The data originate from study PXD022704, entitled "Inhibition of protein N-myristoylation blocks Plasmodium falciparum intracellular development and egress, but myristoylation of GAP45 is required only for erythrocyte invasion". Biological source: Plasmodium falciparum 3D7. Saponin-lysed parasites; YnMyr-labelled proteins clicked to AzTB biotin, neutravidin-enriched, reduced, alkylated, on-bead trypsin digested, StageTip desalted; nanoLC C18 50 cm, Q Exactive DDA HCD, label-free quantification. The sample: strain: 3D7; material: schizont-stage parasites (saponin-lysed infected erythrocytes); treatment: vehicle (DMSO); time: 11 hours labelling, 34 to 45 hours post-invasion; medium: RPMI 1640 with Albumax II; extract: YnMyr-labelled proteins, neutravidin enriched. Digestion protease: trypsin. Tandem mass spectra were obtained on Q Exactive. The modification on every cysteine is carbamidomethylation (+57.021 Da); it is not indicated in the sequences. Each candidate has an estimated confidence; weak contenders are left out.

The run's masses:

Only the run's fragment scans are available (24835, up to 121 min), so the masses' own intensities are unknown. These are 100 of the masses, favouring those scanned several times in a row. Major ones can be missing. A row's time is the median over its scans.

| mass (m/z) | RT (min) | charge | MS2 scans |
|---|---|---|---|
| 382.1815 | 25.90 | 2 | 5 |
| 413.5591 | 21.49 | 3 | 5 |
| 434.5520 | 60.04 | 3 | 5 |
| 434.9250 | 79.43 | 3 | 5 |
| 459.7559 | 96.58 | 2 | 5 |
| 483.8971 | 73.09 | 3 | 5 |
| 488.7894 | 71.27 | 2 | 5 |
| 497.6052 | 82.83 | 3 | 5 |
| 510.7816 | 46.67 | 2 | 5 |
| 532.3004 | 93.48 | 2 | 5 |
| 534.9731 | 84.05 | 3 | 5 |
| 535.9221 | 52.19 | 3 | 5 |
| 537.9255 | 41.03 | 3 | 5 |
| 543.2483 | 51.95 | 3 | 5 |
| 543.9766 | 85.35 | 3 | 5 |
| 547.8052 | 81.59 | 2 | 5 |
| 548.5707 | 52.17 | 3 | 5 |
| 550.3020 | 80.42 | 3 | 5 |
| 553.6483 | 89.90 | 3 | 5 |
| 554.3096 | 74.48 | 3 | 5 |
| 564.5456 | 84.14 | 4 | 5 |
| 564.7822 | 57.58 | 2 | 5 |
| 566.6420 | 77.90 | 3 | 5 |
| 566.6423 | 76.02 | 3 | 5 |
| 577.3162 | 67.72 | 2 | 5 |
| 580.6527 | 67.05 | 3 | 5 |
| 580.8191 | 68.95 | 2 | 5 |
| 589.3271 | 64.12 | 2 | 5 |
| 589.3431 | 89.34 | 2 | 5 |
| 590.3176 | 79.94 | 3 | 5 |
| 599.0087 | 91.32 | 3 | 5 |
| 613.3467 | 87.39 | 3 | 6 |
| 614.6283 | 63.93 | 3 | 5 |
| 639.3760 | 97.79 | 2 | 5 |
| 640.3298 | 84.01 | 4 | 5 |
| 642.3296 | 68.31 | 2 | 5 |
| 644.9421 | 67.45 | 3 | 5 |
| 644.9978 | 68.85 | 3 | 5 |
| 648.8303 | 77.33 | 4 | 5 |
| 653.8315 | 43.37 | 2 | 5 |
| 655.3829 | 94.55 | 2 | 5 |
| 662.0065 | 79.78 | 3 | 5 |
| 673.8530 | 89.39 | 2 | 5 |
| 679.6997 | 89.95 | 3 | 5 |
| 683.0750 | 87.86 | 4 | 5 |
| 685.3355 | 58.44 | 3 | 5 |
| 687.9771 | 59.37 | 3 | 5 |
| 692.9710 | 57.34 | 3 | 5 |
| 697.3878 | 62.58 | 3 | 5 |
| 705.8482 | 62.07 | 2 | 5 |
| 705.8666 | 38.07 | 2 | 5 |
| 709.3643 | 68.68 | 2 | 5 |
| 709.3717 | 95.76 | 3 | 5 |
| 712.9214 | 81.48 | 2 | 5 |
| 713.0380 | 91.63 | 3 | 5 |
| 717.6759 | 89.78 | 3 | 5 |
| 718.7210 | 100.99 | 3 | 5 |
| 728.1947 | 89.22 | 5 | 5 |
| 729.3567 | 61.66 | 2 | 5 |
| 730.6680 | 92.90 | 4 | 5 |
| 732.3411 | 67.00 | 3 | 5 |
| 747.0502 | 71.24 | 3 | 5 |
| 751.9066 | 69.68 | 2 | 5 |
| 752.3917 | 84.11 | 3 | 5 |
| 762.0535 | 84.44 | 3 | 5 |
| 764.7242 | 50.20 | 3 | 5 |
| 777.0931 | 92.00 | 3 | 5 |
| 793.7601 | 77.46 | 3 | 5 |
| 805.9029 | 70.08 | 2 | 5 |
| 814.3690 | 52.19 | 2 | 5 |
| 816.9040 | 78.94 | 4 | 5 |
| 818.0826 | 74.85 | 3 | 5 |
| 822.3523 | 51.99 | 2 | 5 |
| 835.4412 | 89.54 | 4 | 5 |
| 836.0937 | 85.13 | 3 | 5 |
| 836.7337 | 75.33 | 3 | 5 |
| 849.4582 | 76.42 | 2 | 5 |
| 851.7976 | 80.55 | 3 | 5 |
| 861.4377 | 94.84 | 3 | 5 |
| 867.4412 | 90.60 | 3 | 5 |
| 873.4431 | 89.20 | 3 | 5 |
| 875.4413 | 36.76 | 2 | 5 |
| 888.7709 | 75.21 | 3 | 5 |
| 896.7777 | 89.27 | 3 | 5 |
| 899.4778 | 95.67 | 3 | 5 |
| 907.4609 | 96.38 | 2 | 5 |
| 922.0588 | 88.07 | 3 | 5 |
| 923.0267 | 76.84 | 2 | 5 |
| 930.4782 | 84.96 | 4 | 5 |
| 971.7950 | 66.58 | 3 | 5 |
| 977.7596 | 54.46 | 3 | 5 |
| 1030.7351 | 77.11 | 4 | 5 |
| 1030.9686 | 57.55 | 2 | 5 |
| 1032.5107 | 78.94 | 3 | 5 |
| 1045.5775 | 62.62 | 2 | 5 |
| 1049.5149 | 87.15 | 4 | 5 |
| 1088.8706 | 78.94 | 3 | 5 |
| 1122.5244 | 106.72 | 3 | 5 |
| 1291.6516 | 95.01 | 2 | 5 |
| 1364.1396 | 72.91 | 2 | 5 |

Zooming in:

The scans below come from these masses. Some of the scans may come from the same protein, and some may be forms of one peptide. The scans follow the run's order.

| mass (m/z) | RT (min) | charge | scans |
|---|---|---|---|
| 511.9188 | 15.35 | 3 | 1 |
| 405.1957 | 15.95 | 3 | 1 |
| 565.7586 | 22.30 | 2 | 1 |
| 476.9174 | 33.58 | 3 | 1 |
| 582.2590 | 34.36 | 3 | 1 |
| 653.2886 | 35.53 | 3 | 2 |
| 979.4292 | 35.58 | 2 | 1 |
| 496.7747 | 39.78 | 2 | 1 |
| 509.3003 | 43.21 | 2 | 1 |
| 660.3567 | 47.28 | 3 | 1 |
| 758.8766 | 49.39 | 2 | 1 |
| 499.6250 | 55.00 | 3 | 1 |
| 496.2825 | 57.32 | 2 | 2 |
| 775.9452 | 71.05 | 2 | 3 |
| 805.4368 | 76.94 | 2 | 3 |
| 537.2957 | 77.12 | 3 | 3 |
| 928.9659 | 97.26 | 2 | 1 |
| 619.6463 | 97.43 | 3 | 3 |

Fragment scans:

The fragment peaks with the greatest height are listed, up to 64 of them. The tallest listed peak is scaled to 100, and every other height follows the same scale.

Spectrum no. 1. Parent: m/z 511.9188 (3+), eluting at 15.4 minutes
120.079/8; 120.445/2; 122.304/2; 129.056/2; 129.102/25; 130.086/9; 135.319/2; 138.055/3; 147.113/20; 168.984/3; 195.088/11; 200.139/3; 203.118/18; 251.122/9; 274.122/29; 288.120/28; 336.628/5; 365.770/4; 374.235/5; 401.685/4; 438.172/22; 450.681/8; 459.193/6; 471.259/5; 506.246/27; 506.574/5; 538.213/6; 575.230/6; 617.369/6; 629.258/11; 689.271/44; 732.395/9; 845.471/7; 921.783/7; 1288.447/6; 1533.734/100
Likeliest peptide: HGENHNLDKDNLK - 0.99
From: Vacuolar iron transporter (VIT, Q8I5I0)
Annotated peaks: 147.113 is y1; 374.235 is y3; 617.369 is y5; 732.395 is y6; 845.471 is y7; 195.088 is b2; 438.172 is b4; 575.230 is b5; 288.120 is b5(2+); 689.271 is b6; 401.685 is b7(2+); 459.193 is b8(2+); 129.102 is y1-H2O; 130.086 is y1-NH3; 471.259 is y4-H2O; 336.628 is b6-NH3(2+); 450.681 is b8-NH3(2+); 629.258 is b11-NH3(2+); 506.246 is p-NH3(3+); 1533.734 is p

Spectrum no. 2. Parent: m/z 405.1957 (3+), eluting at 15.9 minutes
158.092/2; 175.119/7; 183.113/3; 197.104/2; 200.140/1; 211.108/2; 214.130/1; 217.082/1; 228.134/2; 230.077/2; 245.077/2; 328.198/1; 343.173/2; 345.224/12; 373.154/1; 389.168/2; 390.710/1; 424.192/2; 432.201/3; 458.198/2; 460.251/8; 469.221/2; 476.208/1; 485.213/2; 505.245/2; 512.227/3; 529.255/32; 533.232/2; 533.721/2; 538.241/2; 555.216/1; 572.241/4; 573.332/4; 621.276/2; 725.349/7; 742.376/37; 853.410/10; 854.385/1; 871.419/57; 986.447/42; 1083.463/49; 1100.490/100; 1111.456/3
Likeliest peptide: INDEGRPPCR - 0.99
From: Rhomboid-like protease (PF3D7_0506900, Q8I433)
Annotated peaks: 175.119 is y1; 432.201 is y3; 529.255 is y4; 742.376 is y6; 871.419 is y7; 986.447 is y8; 1100.490 is y9; 228.134 is b2; 158.092 is y1-NH3; 512.227 is y4-NH3; 725.349 is y6-NH3; 853.410 is y7-H2O; 485.213 is y8-NH3(2+); 1083.463 is y9-NH3; 211.108 is b2-NH3; 200.140 is a2; 214.130 is int(GR); 217.082 is int(DE-CO); 230.077 is int(ND); 245.077 is int(DE); 343.173 is int(EGR); 458.198 is int(DEGR)

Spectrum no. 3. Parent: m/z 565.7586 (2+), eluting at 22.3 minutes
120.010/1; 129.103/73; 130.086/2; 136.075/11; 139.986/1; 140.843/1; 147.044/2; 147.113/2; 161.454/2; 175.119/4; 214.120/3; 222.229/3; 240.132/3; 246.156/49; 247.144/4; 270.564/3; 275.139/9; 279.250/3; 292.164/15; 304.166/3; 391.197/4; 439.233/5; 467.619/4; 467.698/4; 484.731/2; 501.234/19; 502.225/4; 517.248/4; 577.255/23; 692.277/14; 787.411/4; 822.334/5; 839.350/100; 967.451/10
Likeliest peptide: YKFDSEDAR - 0.99
From: Vacuolar iron transporter (VIT, Q8I5I0)
Annotated peaks: 175.119 is y1; 246.156 is y2; 577.255 is y5; 692.277 is y6; 839.350 is y7; 967.451 is y8; 292.164 is b2; 439.233 is b3; 822.334 is y7-NH3; 275.139 is b2-NH3; 391.197 is int(KFD); 136.075 is Y immonium

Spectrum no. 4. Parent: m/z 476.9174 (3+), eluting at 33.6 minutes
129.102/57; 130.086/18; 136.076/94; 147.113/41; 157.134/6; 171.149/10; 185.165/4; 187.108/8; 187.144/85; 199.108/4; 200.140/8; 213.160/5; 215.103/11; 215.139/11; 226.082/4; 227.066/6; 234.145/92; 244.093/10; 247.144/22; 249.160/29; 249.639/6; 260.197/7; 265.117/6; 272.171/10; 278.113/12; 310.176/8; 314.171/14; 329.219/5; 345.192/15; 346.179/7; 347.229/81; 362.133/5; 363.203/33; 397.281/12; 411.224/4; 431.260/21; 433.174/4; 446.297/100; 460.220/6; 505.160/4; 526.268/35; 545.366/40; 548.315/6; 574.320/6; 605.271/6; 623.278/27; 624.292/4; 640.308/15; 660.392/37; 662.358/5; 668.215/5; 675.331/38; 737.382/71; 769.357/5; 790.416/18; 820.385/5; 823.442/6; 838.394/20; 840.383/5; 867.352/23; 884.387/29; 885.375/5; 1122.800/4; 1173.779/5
Likeliest peptide: KAYYNEDVVLSK - 0.99
From: Vacuolar iron transporter (VIT, Q8I5I0)
Annotated peaks: 147.113 is y1; 234.145 is y2; 347.229 is y3; 446.297 is y4; 545.366 is y5; 660.392 is y6; 200.140 is b2; 363.203 is b3; 526.268 is b4; 640.308 is b5; 769.357 is b6; 884.387 is b7; 129.102 is y1-H2O; 130.086 is y1-NH3; 329.219 is y3-H2O; 215.139 is y4-NH3(2+); 345.192 is b3-H2O; 346.179 is b3-NH3; 623.278 is b5-NH3; 867.352 is b7-NH3; 185.165 is int(VL-CO); 187.108 is int(DV-CO); 213.160 is int(VL); 215.103 is int(DV); 226.082 is int(NE-H2O); 244.093 is int(NE); 278.113 is int(YN); 314.171 is int(DVV); 136.076 is Y immonium

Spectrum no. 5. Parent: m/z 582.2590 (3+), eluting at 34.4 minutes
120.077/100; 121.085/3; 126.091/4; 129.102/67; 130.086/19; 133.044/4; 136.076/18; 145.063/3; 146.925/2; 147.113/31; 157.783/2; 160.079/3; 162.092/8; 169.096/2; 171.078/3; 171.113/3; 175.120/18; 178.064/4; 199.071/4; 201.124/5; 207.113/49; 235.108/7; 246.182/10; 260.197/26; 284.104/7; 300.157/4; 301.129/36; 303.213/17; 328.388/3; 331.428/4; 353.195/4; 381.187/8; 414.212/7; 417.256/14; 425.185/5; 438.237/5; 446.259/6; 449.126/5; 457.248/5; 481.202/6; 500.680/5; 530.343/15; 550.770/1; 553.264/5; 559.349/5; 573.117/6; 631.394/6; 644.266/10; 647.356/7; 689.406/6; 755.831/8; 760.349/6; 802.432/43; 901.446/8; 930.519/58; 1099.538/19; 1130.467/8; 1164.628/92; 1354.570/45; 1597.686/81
Likeliest peptide: FSGVHSCYCCQIVK - 0.85
From: Rhomboid-like protease (PF3D7_0506900, Q8I433)
Annotated peaks: 147.113 is y1; 246.182 is y2; 647.356 is y5; 1130.467 is y8; 1354.570 is y10; 755.831 is y12(2+); 1597.686 is y13; 235.108 is b2; 129.102 is y1-H2O; 130.086 is y1-NH3; 207.113 is a2; 381.187 is int(SGVH); 449.126 is int(CCQ); 133.044 is C(cam) immonium; 136.076 is Y immonium

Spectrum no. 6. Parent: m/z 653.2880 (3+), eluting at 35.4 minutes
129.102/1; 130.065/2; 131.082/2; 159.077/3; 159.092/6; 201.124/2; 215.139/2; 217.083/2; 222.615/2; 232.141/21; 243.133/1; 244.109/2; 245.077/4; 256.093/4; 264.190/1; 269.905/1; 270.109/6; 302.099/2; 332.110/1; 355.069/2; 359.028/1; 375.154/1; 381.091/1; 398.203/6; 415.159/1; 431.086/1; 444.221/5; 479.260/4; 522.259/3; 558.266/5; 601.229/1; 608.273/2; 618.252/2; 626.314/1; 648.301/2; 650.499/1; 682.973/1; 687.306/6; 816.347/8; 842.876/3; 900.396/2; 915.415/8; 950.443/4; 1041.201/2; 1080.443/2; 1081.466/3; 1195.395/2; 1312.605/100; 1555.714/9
Likeliest peptide: ASDEGWPGDKVEENPDGR - 0.99
From: Rhomboid-like protease (PF3D7_0506900, Q8I433)
Annotated peaks: 232.141 is y2; 444.221 is y4; 222.615 is y4(2+); 558.266 is y5; 687.306 is y6; 816.347 is y7; 915.415 is y8; 522.259 is y9(2+); 1312.605 is y12; 1555.714 is y14; 842.876 is y15(2+); 900.396 is y16(2+); 159.077 is b2; 648.301 is y12-NH3(2+); 256.093 is b3-H2O; 131.082 is a2; 217.083 is int(DE-CO); 244.109 is int(GW); 245.077 is int(DE); 270.109 is int(PGD); 302.099 is int(DEG); 332.110 is int(SDE); 398.203 is int(PGDK); 626.314 is int(PGDKVE); 159.092 is W immonium

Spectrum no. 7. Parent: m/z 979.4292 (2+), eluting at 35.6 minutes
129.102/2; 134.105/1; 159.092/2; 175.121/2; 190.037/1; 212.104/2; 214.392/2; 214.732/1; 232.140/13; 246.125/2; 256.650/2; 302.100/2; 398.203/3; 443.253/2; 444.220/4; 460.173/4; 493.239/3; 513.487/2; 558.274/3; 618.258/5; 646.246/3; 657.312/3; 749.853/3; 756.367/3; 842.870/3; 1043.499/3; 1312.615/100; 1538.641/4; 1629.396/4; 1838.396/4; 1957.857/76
Same neutral mass as scan 6, in a different charge state and at about the same time. The peaks in common include that scan's y2, y4, y5, y12 and y15(2+).
Likeliest peptide: ASDEGWPGDKVEENPDGR - 0.90
From: Rhomboid-like protease (PF3D7_0506900, Q8I433)
Annotated peaks: 175.121 is y1; 232.140 is y2; 444.220 is y4; 558.274 is y5; 1043.499 is y9; 1312.615 is y12; 749.853 is y13(2+); 842.870 is y15(2+); 460.173 is b5; 646.246 is b6; 1957.857 is p; 212.104 is int(NP); 302.100 is int(DEG); 398.203 is int(PGDK); 159.092 is W immonium

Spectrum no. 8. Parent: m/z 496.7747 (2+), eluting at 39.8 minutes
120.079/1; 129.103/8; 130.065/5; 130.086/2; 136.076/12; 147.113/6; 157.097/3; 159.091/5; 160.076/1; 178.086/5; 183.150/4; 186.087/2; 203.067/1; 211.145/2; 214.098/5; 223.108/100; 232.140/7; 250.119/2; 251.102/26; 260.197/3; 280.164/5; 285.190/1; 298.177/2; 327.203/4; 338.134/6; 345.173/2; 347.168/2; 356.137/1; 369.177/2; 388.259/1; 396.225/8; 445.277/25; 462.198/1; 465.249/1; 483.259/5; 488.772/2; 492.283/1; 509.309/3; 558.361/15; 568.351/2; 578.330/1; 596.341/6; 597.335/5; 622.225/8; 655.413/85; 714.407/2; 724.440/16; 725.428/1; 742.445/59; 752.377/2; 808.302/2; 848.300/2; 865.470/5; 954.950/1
Likeliest peptide: SYSPLGQIK - 0.99
From: Rhomboid-like protease (PF3D7_0506900, Q8I433)
Annotated peaks: 147.113 is y1; 260.197 is y2; 388.259 is y3; 445.277 is y4; 558.361 is y5; 655.413 is y6; 742.445 is y7; 251.102 is b2; 338.134 is b3; 129.103 is y1-H2O; 130.086 is y1-NH3; 724.440 is y7-H2O; 223.108 is a2; 183.150 is int(PL-CO); 186.087 is int(GQ); 211.145 is int(PL); 280.164 is int(SPL-H2O); 298.177 is int(SPL); 396.225 is int(PLGQ); 509.309 is int(PLGQI); 136.076 is Y immonium

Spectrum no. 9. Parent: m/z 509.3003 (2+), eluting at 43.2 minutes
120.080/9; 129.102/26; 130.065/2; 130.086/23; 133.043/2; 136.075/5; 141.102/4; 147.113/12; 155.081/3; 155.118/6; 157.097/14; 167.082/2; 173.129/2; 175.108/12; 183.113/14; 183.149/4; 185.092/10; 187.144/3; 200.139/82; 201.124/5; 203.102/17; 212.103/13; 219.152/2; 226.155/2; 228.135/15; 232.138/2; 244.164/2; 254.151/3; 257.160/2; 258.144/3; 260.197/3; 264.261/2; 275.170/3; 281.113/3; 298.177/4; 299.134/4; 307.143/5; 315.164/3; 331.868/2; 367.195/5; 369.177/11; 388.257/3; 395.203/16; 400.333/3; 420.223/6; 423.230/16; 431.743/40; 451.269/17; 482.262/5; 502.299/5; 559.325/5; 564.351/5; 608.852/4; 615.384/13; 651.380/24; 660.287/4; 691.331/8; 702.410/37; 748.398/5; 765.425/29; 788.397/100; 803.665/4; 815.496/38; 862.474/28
Likeliest peptide: TTLSLNLQK - 0.99
From: Transporter, putative (PF3D7_0305300, O97238)
Annotated peaks: 147.113 is y1; 275.170 is y2; 388.257 is y3; 502.299 is y4; 615.384 is y5; 702.410 is y6; 815.496 is y7; 203.102 is b2; 129.102 is y1-H2O; 130.086 is y1-NH3; 257.160 is y2-H2O; 258.144 is y2-NH3; 185.092 is b2-H2O; 298.177 is b3-H2O; 175.108 is a2; 315.164 is int(SLN)
Probable second peptide in the scan: GVPNSLYIR/2 at m/z 509.79, with 157.097 is b2; 254.151 is b3; 451.269 is y3; 564.351 is y4; 651.380 is y5; 765.425 is y6; 862.474 is y7

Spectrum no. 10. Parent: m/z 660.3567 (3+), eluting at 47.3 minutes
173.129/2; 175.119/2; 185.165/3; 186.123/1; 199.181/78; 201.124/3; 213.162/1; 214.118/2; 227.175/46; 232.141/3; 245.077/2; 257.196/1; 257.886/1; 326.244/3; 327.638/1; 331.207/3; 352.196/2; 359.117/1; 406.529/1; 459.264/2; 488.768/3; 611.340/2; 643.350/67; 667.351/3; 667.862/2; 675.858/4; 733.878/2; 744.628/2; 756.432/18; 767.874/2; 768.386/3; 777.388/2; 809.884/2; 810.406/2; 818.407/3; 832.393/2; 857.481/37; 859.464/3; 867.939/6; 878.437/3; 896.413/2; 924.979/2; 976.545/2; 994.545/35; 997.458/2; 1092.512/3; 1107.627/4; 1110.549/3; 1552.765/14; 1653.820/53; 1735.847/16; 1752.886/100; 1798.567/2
Likeliest peptide: IIVTSDENLHTLPSGAVGR - 0.99
From: Rhomboid-like protease (PF3D7_0506900, Q8I433)
Annotated peaks: 175.119 is y1; 232.141 is y2; 331.207 is y3; 459.264 is y5; 643.350 is y7; 756.432 is y8; 857.481 is y9; 994.545 is y10; 1107.627 is y11; 611.340 is y12(2+); 675.858 is y13(2+); 1552.765 is y15; 1653.820 is y16; 1752.886 is y17; 227.175 is b2; 326.244 is b3; 976.545 is y10-H2O; 488.768 is y10-H2O(2+); 667.351 is y13-NH3(2+); 767.874 is y15-H2O(2+); 768.386 is y15-NH3(2+); 818.407 is y16-H2O(2+); 1735.847 is y17-NH3; 867.939 is y17-H2O(2+); 924.979 is y18-NH3(2+); 199.181 is a2; 173.129 is int(VT-CO); 201.124 is int(VT); 245.077 is int(DE); 352.196 is int(LHT); 359.117 is int(DEN)

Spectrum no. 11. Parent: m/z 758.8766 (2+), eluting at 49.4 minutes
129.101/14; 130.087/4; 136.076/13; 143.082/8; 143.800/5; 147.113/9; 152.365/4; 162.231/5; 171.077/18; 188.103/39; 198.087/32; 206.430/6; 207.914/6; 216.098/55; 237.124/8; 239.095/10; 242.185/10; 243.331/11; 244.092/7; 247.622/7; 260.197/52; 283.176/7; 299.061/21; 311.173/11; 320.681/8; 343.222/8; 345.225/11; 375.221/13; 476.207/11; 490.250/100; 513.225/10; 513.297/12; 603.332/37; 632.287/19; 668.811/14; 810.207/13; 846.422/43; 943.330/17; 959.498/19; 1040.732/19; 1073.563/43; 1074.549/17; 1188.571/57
Likeliest peptide: NTIDNINEIN[+0.9840]DIK - 0.99
From: Rhomboid-like protease (PF3D7_0506900, Q8I433)
Annotated peaks: 147.113 is y1; 260.197 is y2; 375.221 is y3; 490.250 is y4; 603.332 is y5; 846.422 is y7; 959.498 is y8; 1073.563 is y9; 1188.571 is y10; 216.098 is b2; 129.101 is y1-H2O; 130.087 is y1-NH3; 242.185 is y2-H2O; 198.087 is b2-H2O; 311.173 is b3-H2O; 188.103 is a2; 244.092 is int(NE)

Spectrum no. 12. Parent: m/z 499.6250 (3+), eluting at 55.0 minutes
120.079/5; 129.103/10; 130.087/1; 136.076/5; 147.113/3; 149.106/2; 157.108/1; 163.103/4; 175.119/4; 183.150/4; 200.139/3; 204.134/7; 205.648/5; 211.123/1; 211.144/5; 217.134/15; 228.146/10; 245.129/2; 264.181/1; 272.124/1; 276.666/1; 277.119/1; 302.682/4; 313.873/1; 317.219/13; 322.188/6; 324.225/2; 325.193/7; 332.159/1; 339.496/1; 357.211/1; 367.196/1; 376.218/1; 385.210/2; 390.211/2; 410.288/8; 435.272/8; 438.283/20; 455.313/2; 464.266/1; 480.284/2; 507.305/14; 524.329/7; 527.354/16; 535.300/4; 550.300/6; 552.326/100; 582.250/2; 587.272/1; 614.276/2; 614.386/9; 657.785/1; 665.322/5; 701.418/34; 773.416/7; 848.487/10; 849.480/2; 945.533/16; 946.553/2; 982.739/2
Likeliest peptide: RAPLNPFSSPILGK - 0.99
From: Rhomboid-like protease (PF3D7_0506900, Q8I433)
Annotated peaks: 147.113 is y1; 204.134 is y2; 317.219 is y3; 527.354 is y5; 264.181 is y5(2+); 614.386 is y6; 701.418 is y7; 848.487 is y8; 945.533 is y9; 228.146 is b2; 163.103 is b3(2+); 438.283 is b4; 552.326 is b5; 276.666 is b5(2+); 129.103 is y1-H2O; 130.087 is y1-NH3; 464.266 is y9-H2O(2+); 535.300 is b5-NH3; 390.211 is b7-NH3(2+); 410.288 is a4; 524.329 is a5; 183.150 is int(PL-CO); 211.144 is int(PL); 217.134 is int(PF-CO); 245.129 is int(PF); 272.124 is int(SSP); 332.159 is int(PFS); 385.210 is int(SSPI); 120.079 is F immonium

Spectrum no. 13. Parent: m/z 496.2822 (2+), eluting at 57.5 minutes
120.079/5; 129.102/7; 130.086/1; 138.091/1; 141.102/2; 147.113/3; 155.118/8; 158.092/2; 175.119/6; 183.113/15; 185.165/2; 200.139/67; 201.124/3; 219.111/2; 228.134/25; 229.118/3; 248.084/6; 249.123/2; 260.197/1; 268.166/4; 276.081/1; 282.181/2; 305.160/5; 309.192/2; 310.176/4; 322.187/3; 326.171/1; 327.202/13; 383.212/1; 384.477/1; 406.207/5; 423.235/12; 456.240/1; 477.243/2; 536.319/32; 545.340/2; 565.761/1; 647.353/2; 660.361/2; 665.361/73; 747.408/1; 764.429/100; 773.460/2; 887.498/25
Likeliest peptide: NLVEITFR - 0.99
From: Vacuolar iron transporter (VIT, Q8I5I0)
Annotated peaks: 175.119 is y1; 322.187 is y2; 423.235 is y3; 536.319 is y4; 665.361 is y5; 764.429 is y6; 228.134 is b2; 327.202 is b3; 456.240 is b4; 158.092 is y1-NH3; 305.160 is y2-NH3; 406.207 is y3-NH3; 647.353 is y5-H2O; 747.408 is y6-NH3; 309.192 is b3-H2O; 310.176 is b3-NH3; 200.139 is a2; 201.124 is int(VE-CO); 229.118 is int(VE); 249.123 is int(TF); 120.079 is F immonium

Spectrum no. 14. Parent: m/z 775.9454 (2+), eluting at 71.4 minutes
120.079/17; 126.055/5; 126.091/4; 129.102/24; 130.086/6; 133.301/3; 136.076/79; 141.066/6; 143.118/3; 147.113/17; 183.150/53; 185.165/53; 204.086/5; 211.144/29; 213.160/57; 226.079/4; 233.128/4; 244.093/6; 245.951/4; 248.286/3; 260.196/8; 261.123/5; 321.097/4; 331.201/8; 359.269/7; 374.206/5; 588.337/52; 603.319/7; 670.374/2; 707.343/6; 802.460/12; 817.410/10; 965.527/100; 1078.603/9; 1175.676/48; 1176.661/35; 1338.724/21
Likeliest peptide: VLYPIYTENVVLK - 0.99
From: Rhomboid-like protease (PF3D7_0506900, Q8I433)
Annotated peaks: 147.113 is y1; 260.196 is y2; 359.269 is y3; 802.460 is y7; 965.527 is y8; 1078.603 is y9; 1175.676 is y10; 588.337 is y10(2+); 1338.724 is y11; 213.160 is b2; 129.102 is y1-H2O; 130.086 is y1-NH3; 185.165 is a2; 183.150 is int(PI-CO); 211.144 is int(PI); 226.079 is int(EN-H2O); 233.128 is int(YP-CO); 244.093 is int(EN); 261.123 is int(YP); 374.206 is int(LYP); 136.076 is Y immonium

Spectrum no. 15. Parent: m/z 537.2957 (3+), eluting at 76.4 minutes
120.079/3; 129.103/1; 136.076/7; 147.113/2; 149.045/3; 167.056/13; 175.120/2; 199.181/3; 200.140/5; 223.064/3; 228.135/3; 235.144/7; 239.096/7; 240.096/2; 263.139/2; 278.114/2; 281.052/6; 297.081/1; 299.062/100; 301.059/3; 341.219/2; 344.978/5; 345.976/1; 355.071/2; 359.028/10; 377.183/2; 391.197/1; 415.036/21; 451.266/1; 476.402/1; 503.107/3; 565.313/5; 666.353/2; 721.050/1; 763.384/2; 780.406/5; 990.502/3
Likeliest peptide: VYNLLGGLNTNYIR - 0.99
From: Rhomboid-like protease (PF3D7_0506900, Q8I433)
Annotated peaks: 175.120 is y1; 451.266 is y3; 565.313 is y4; 666.353 is y5; 780.406 is y6; 263.139 is b2; 377.183 is b3; 763.384 is y6-NH3; 990.502 is y9-NH3; 235.144 is a2; 136.076 is Y immonium

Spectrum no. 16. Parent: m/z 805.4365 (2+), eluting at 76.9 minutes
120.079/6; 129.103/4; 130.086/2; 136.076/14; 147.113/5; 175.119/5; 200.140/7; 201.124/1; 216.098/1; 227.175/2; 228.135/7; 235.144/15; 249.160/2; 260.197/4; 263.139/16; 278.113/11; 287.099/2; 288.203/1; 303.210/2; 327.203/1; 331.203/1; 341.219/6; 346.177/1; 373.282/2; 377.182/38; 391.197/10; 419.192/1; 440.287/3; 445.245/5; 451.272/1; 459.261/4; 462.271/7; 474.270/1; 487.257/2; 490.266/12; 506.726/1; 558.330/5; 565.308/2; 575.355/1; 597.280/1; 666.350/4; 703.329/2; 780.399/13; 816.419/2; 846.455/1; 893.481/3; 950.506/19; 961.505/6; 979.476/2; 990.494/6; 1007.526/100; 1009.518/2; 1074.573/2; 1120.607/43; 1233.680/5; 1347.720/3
Same neutral mass as scan 15, in a different charge state. Shared peaks include that scan's b2, b3, y1, y4, y5 and y6.
Likeliest peptide: VYNLLGGLNTNYIR - 0.99
From: Rhomboid-like protease (PF3D7_0506900, Q8I433)
Annotated peaks: 175.119 is y1; 288.203 is y2; 565.308 is y4; 666.350 is y5; 780.399 is y6; 893.481 is y7; 950.506 is y8; 1007.526 is y9; 1120.607 is y10; 263.139 is b2; 377.182 is b3; 490.266 is b4; 990.494 is y9-NH3; 235.144 is a2; 462.271 is a4; 200.140 is int(NL-CO); 216.098 is int(NT); 227.175 is int(LL); 228.135 is int(NL); 278.113 is int(YN); 341.219 is int(NLL); 391.197 is int(YNL); 136.076 is Y immonium

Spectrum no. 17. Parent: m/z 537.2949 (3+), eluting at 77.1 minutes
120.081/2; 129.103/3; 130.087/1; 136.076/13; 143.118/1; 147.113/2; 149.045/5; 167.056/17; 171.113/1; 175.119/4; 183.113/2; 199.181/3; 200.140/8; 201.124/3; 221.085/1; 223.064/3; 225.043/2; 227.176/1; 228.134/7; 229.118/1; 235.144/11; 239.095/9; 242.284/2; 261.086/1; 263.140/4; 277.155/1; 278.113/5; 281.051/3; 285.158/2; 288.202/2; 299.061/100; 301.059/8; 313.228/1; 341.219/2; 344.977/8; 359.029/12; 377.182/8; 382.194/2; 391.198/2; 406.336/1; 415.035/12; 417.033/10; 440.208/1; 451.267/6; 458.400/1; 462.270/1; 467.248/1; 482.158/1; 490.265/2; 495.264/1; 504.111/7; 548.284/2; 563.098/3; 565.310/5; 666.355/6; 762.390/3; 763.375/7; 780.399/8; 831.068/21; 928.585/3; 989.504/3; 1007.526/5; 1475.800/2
The same precursor as scan 15. The peaks in common include scan 15's b2, b3, y1, y3, y4, y5 and y6.
Likeliest peptide: VYNLLGGLNTNYIR - 0.99
From: Rhomboid-like protease (PF3D7_0506900, Q8I433)
Annotated peaks: 175.119 is y1; 288.202 is y2; 451.267 is y3; 565.310 is y4; 666.355 is y5; 780.399 is y6; 1007.526 is y9; 263.140 is b2; 377.182 is b3; 490.265 is b4; 548.284 is y4-NH3; 762.390 is y6-H2O; 763.375 is y6-NH3; 382.194 is y6-NH3(2+); 467.248 is y8-NH3(2+); 989.504 is y9-H2O; 495.264 is y9-H2O(2+); 235.144 is a2; 462.270 is a4; 228.134 is int(LGG); 285.158 is int(GLN); 341.219 is int(NLL); 391.198 is int(YNL); 136.076 is Y immonium

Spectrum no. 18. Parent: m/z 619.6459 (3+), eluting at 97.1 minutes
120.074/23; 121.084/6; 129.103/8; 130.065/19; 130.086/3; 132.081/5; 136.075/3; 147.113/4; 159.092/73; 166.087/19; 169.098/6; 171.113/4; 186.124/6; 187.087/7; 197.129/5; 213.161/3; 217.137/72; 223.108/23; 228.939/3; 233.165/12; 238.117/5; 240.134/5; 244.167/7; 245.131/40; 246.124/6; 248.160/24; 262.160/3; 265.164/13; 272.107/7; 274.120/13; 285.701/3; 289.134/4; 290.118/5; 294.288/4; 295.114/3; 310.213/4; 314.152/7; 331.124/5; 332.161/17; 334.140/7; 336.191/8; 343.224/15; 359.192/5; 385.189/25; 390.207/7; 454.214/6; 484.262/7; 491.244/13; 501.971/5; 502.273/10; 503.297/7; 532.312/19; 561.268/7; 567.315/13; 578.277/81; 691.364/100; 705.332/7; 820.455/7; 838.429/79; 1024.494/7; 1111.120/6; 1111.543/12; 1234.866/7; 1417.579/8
Likeliest peptide: MLVSAPFSWFLSNETK - 0.98
From: Rhomboid-like protease (PF3D7_0506900, Q8I433)
Annotated peaks: 147.113 is y1; 248.160 is y2; 491.244 is y4; 246.124 is y4(2+); 578.277 is y5; 691.364 is y6; 838.429 is y7; 1024.494 is y8; 1111.543 is y9; 245.131 is b2; 502.273 is b5; 129.103 is y1-H2O; 130.086 is y1-NH3; 359.192 is y3-H2O; 705.332 is y12-NH3(2+); 484.262 is b5-H2O; 217.137 is a2; 169.098 is int(AP); 213.161 is int(LV); 274.120 is int(SW); 314.152 is int(PFS-H2O); 331.124 is int(SNE); 332.161 is int(PFS); 159.092 is W immonium

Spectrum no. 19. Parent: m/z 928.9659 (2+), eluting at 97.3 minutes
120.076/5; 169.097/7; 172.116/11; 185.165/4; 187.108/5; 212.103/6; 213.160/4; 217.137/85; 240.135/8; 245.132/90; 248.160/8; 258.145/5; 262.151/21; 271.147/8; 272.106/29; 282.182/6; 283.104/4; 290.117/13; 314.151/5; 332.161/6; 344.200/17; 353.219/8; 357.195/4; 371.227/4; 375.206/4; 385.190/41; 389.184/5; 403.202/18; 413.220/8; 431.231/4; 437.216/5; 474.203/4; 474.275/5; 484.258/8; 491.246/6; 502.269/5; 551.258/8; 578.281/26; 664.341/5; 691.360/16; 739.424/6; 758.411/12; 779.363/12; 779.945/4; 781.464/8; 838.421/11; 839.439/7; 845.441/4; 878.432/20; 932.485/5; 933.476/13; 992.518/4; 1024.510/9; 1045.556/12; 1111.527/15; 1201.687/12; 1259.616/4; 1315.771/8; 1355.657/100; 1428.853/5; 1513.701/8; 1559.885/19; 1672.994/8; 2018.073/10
The same neutral mass as scan 18, at another charge and at about the same time. Shared peaks include scan 18's b5, y2, y4, y5, y6, y7, y8 and y9.
Likeliest peptide: MLVSAPFSWFLSNETK - 0.99
From: Rhomboid-like protease (PF3D7_0506900, Q8I433)
Annotated peaks: 248.160 is y2; 491.246 is y4; 578.281 is y5; 691.360 is y6; 838.421 is y7; 1024.510 is y8; 1111.527 is y9; 1355.657 is y11; 245.132 is b2; 344.200 is b3; 431.231 is b4; 502.269 is b5; 413.220 is b4-H2O; 484.258 is b5-H2O; 217.137 is a2; 474.275 is a5; 169.097 is int(AP); 185.165 is int(LV-CO); 187.108 is int(VS); 213.160 is int(LV); 240.135 is int(VSA-H2O); 258.145 is int(VSA); 314.151 is int(PFS-H2O); 332.161 is int(PFS); 371.227 is int(LVSA)

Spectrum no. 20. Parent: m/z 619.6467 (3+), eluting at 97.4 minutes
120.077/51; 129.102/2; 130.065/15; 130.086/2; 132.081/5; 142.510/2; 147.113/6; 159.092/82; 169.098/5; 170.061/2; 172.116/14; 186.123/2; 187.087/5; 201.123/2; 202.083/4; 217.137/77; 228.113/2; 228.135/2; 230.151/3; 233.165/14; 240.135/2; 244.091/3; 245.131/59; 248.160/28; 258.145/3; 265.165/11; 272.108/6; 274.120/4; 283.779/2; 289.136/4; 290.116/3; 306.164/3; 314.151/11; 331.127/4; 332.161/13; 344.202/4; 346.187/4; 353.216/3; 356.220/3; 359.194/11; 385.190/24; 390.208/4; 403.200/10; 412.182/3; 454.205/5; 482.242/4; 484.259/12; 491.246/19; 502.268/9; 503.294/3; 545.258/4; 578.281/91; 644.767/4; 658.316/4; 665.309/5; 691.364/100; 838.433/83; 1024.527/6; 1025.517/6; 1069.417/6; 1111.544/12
The same neutral mass as scan 19, in a different charge state and at about the same time. Shared peaks include that scan's b3, b5, y2, y4, y5, y6, y7 and y9.
Likeliest peptide: MLVSAPFSWFLSNETK - 0.99
From: Rhomboid-like protease (PF3D7_0506900, Q8I433)
Annotated peaks: 147.113 is y1; 248.160 is y2; 491.246 is y4; 578.281 is y5; 691.364 is y6; 346.187 is y6(2+); 838.433 is y7; 1111.544 is y9; 245.131 is b2; 344.202 is b3; 502.268 is b5; 129.102 is y1-H2O; 130.086 is y1-NH3; 230.151 is y2-H2O; 359.194 is y3-H2O; 484.259 is b5-H2O; 217.137 is a2; 169.098 is int(AP); 201.123 is int(LS); 202.083 is int(SN); 240.135 is int(VSA-H2O); 244.091 is int(NE); 258.145 is int(VSA); 274.120 is int(SW); 314.151 is int(PFS-H2O); 331.127 is int(SNE); 332.161 is int(PFS); 403.200 is int(SAPF); 665.309 is int(PFSWF); 159.092 is W immonium

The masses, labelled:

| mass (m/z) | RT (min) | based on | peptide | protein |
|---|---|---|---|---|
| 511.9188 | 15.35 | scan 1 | HGENHNLDKDNLK | VIT |
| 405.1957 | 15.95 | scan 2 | INDEGRPPCR | Rhomboid-like protease (Q8I433) |
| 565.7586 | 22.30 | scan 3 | YKFDSEDAR | VIT |
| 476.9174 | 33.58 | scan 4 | KAYYNEDVVLSK | VIT |
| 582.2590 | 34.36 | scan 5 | FSGVHSCYCCQIVK | Rhomboid-like protease (Q8I433) |
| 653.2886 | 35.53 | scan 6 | ASDEGWPGDKVEENPDGR | Rhomboid-like protease (Q8I433) |
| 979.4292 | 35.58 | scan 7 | ASDEGWPGDKVEENPDGR | Rhomboid-like protease (Q8I433) |
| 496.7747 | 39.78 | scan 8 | SYSPLGQIK | Rhomboid-like protease (Q8I433) |
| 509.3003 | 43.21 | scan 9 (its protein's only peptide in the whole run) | TTLSLNLQK | Transporter, putative (O97238) (rests on one peptide) |
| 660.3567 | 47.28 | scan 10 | IIVTSDENLHTLPSGAVGR | Rhomboid-like protease (Q8I433) |
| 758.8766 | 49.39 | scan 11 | NTIDNINEIN[+0.9840]DIK | Rhomboid-like protease (Q8I433) |
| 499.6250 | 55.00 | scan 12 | RAPLNPFSSPILGK | Rhomboid-like protease (Q8I433) |
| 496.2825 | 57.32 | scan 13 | NLVEITFR | VIT |
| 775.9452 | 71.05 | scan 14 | VLYPIYTENVVLK | Rhomboid-like protease (Q8I433) |
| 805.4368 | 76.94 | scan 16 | VYNLLGGLNTNYIR | Rhomboid-like protease (Q8I433) |
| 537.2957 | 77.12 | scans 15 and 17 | VYNLLGGLNTNYIR | Rhomboid-like protease (Q8I433) |
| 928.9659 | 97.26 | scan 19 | MLVSAPFSWFLSNETK | Rhomboid-like protease (Q8I433) |
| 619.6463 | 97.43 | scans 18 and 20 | MLVSAPFSWFLSNETK | Rhomboid-like protease (Q8I433) |

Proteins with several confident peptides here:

- Scans 1, 3, 4 and 13: 4 peptides of Vacuolar iron transporter (VIT, Q8I5I0). These scans cover residues 11-22, 34-46 and 136-152 of its 273 residues.
- Scans 2, 5, 6, 7, 8, 10, 11, 12, 14, 15, 16, 17, 18, 19 and 20: 10 peptides of Rhomboid-like protease (PF3D7_0506900, Q8I433). These scans cover residues 265-310, 369-381, 412-429, 441-454, 608-623, 666-675 and 710-732 of its 759 residues.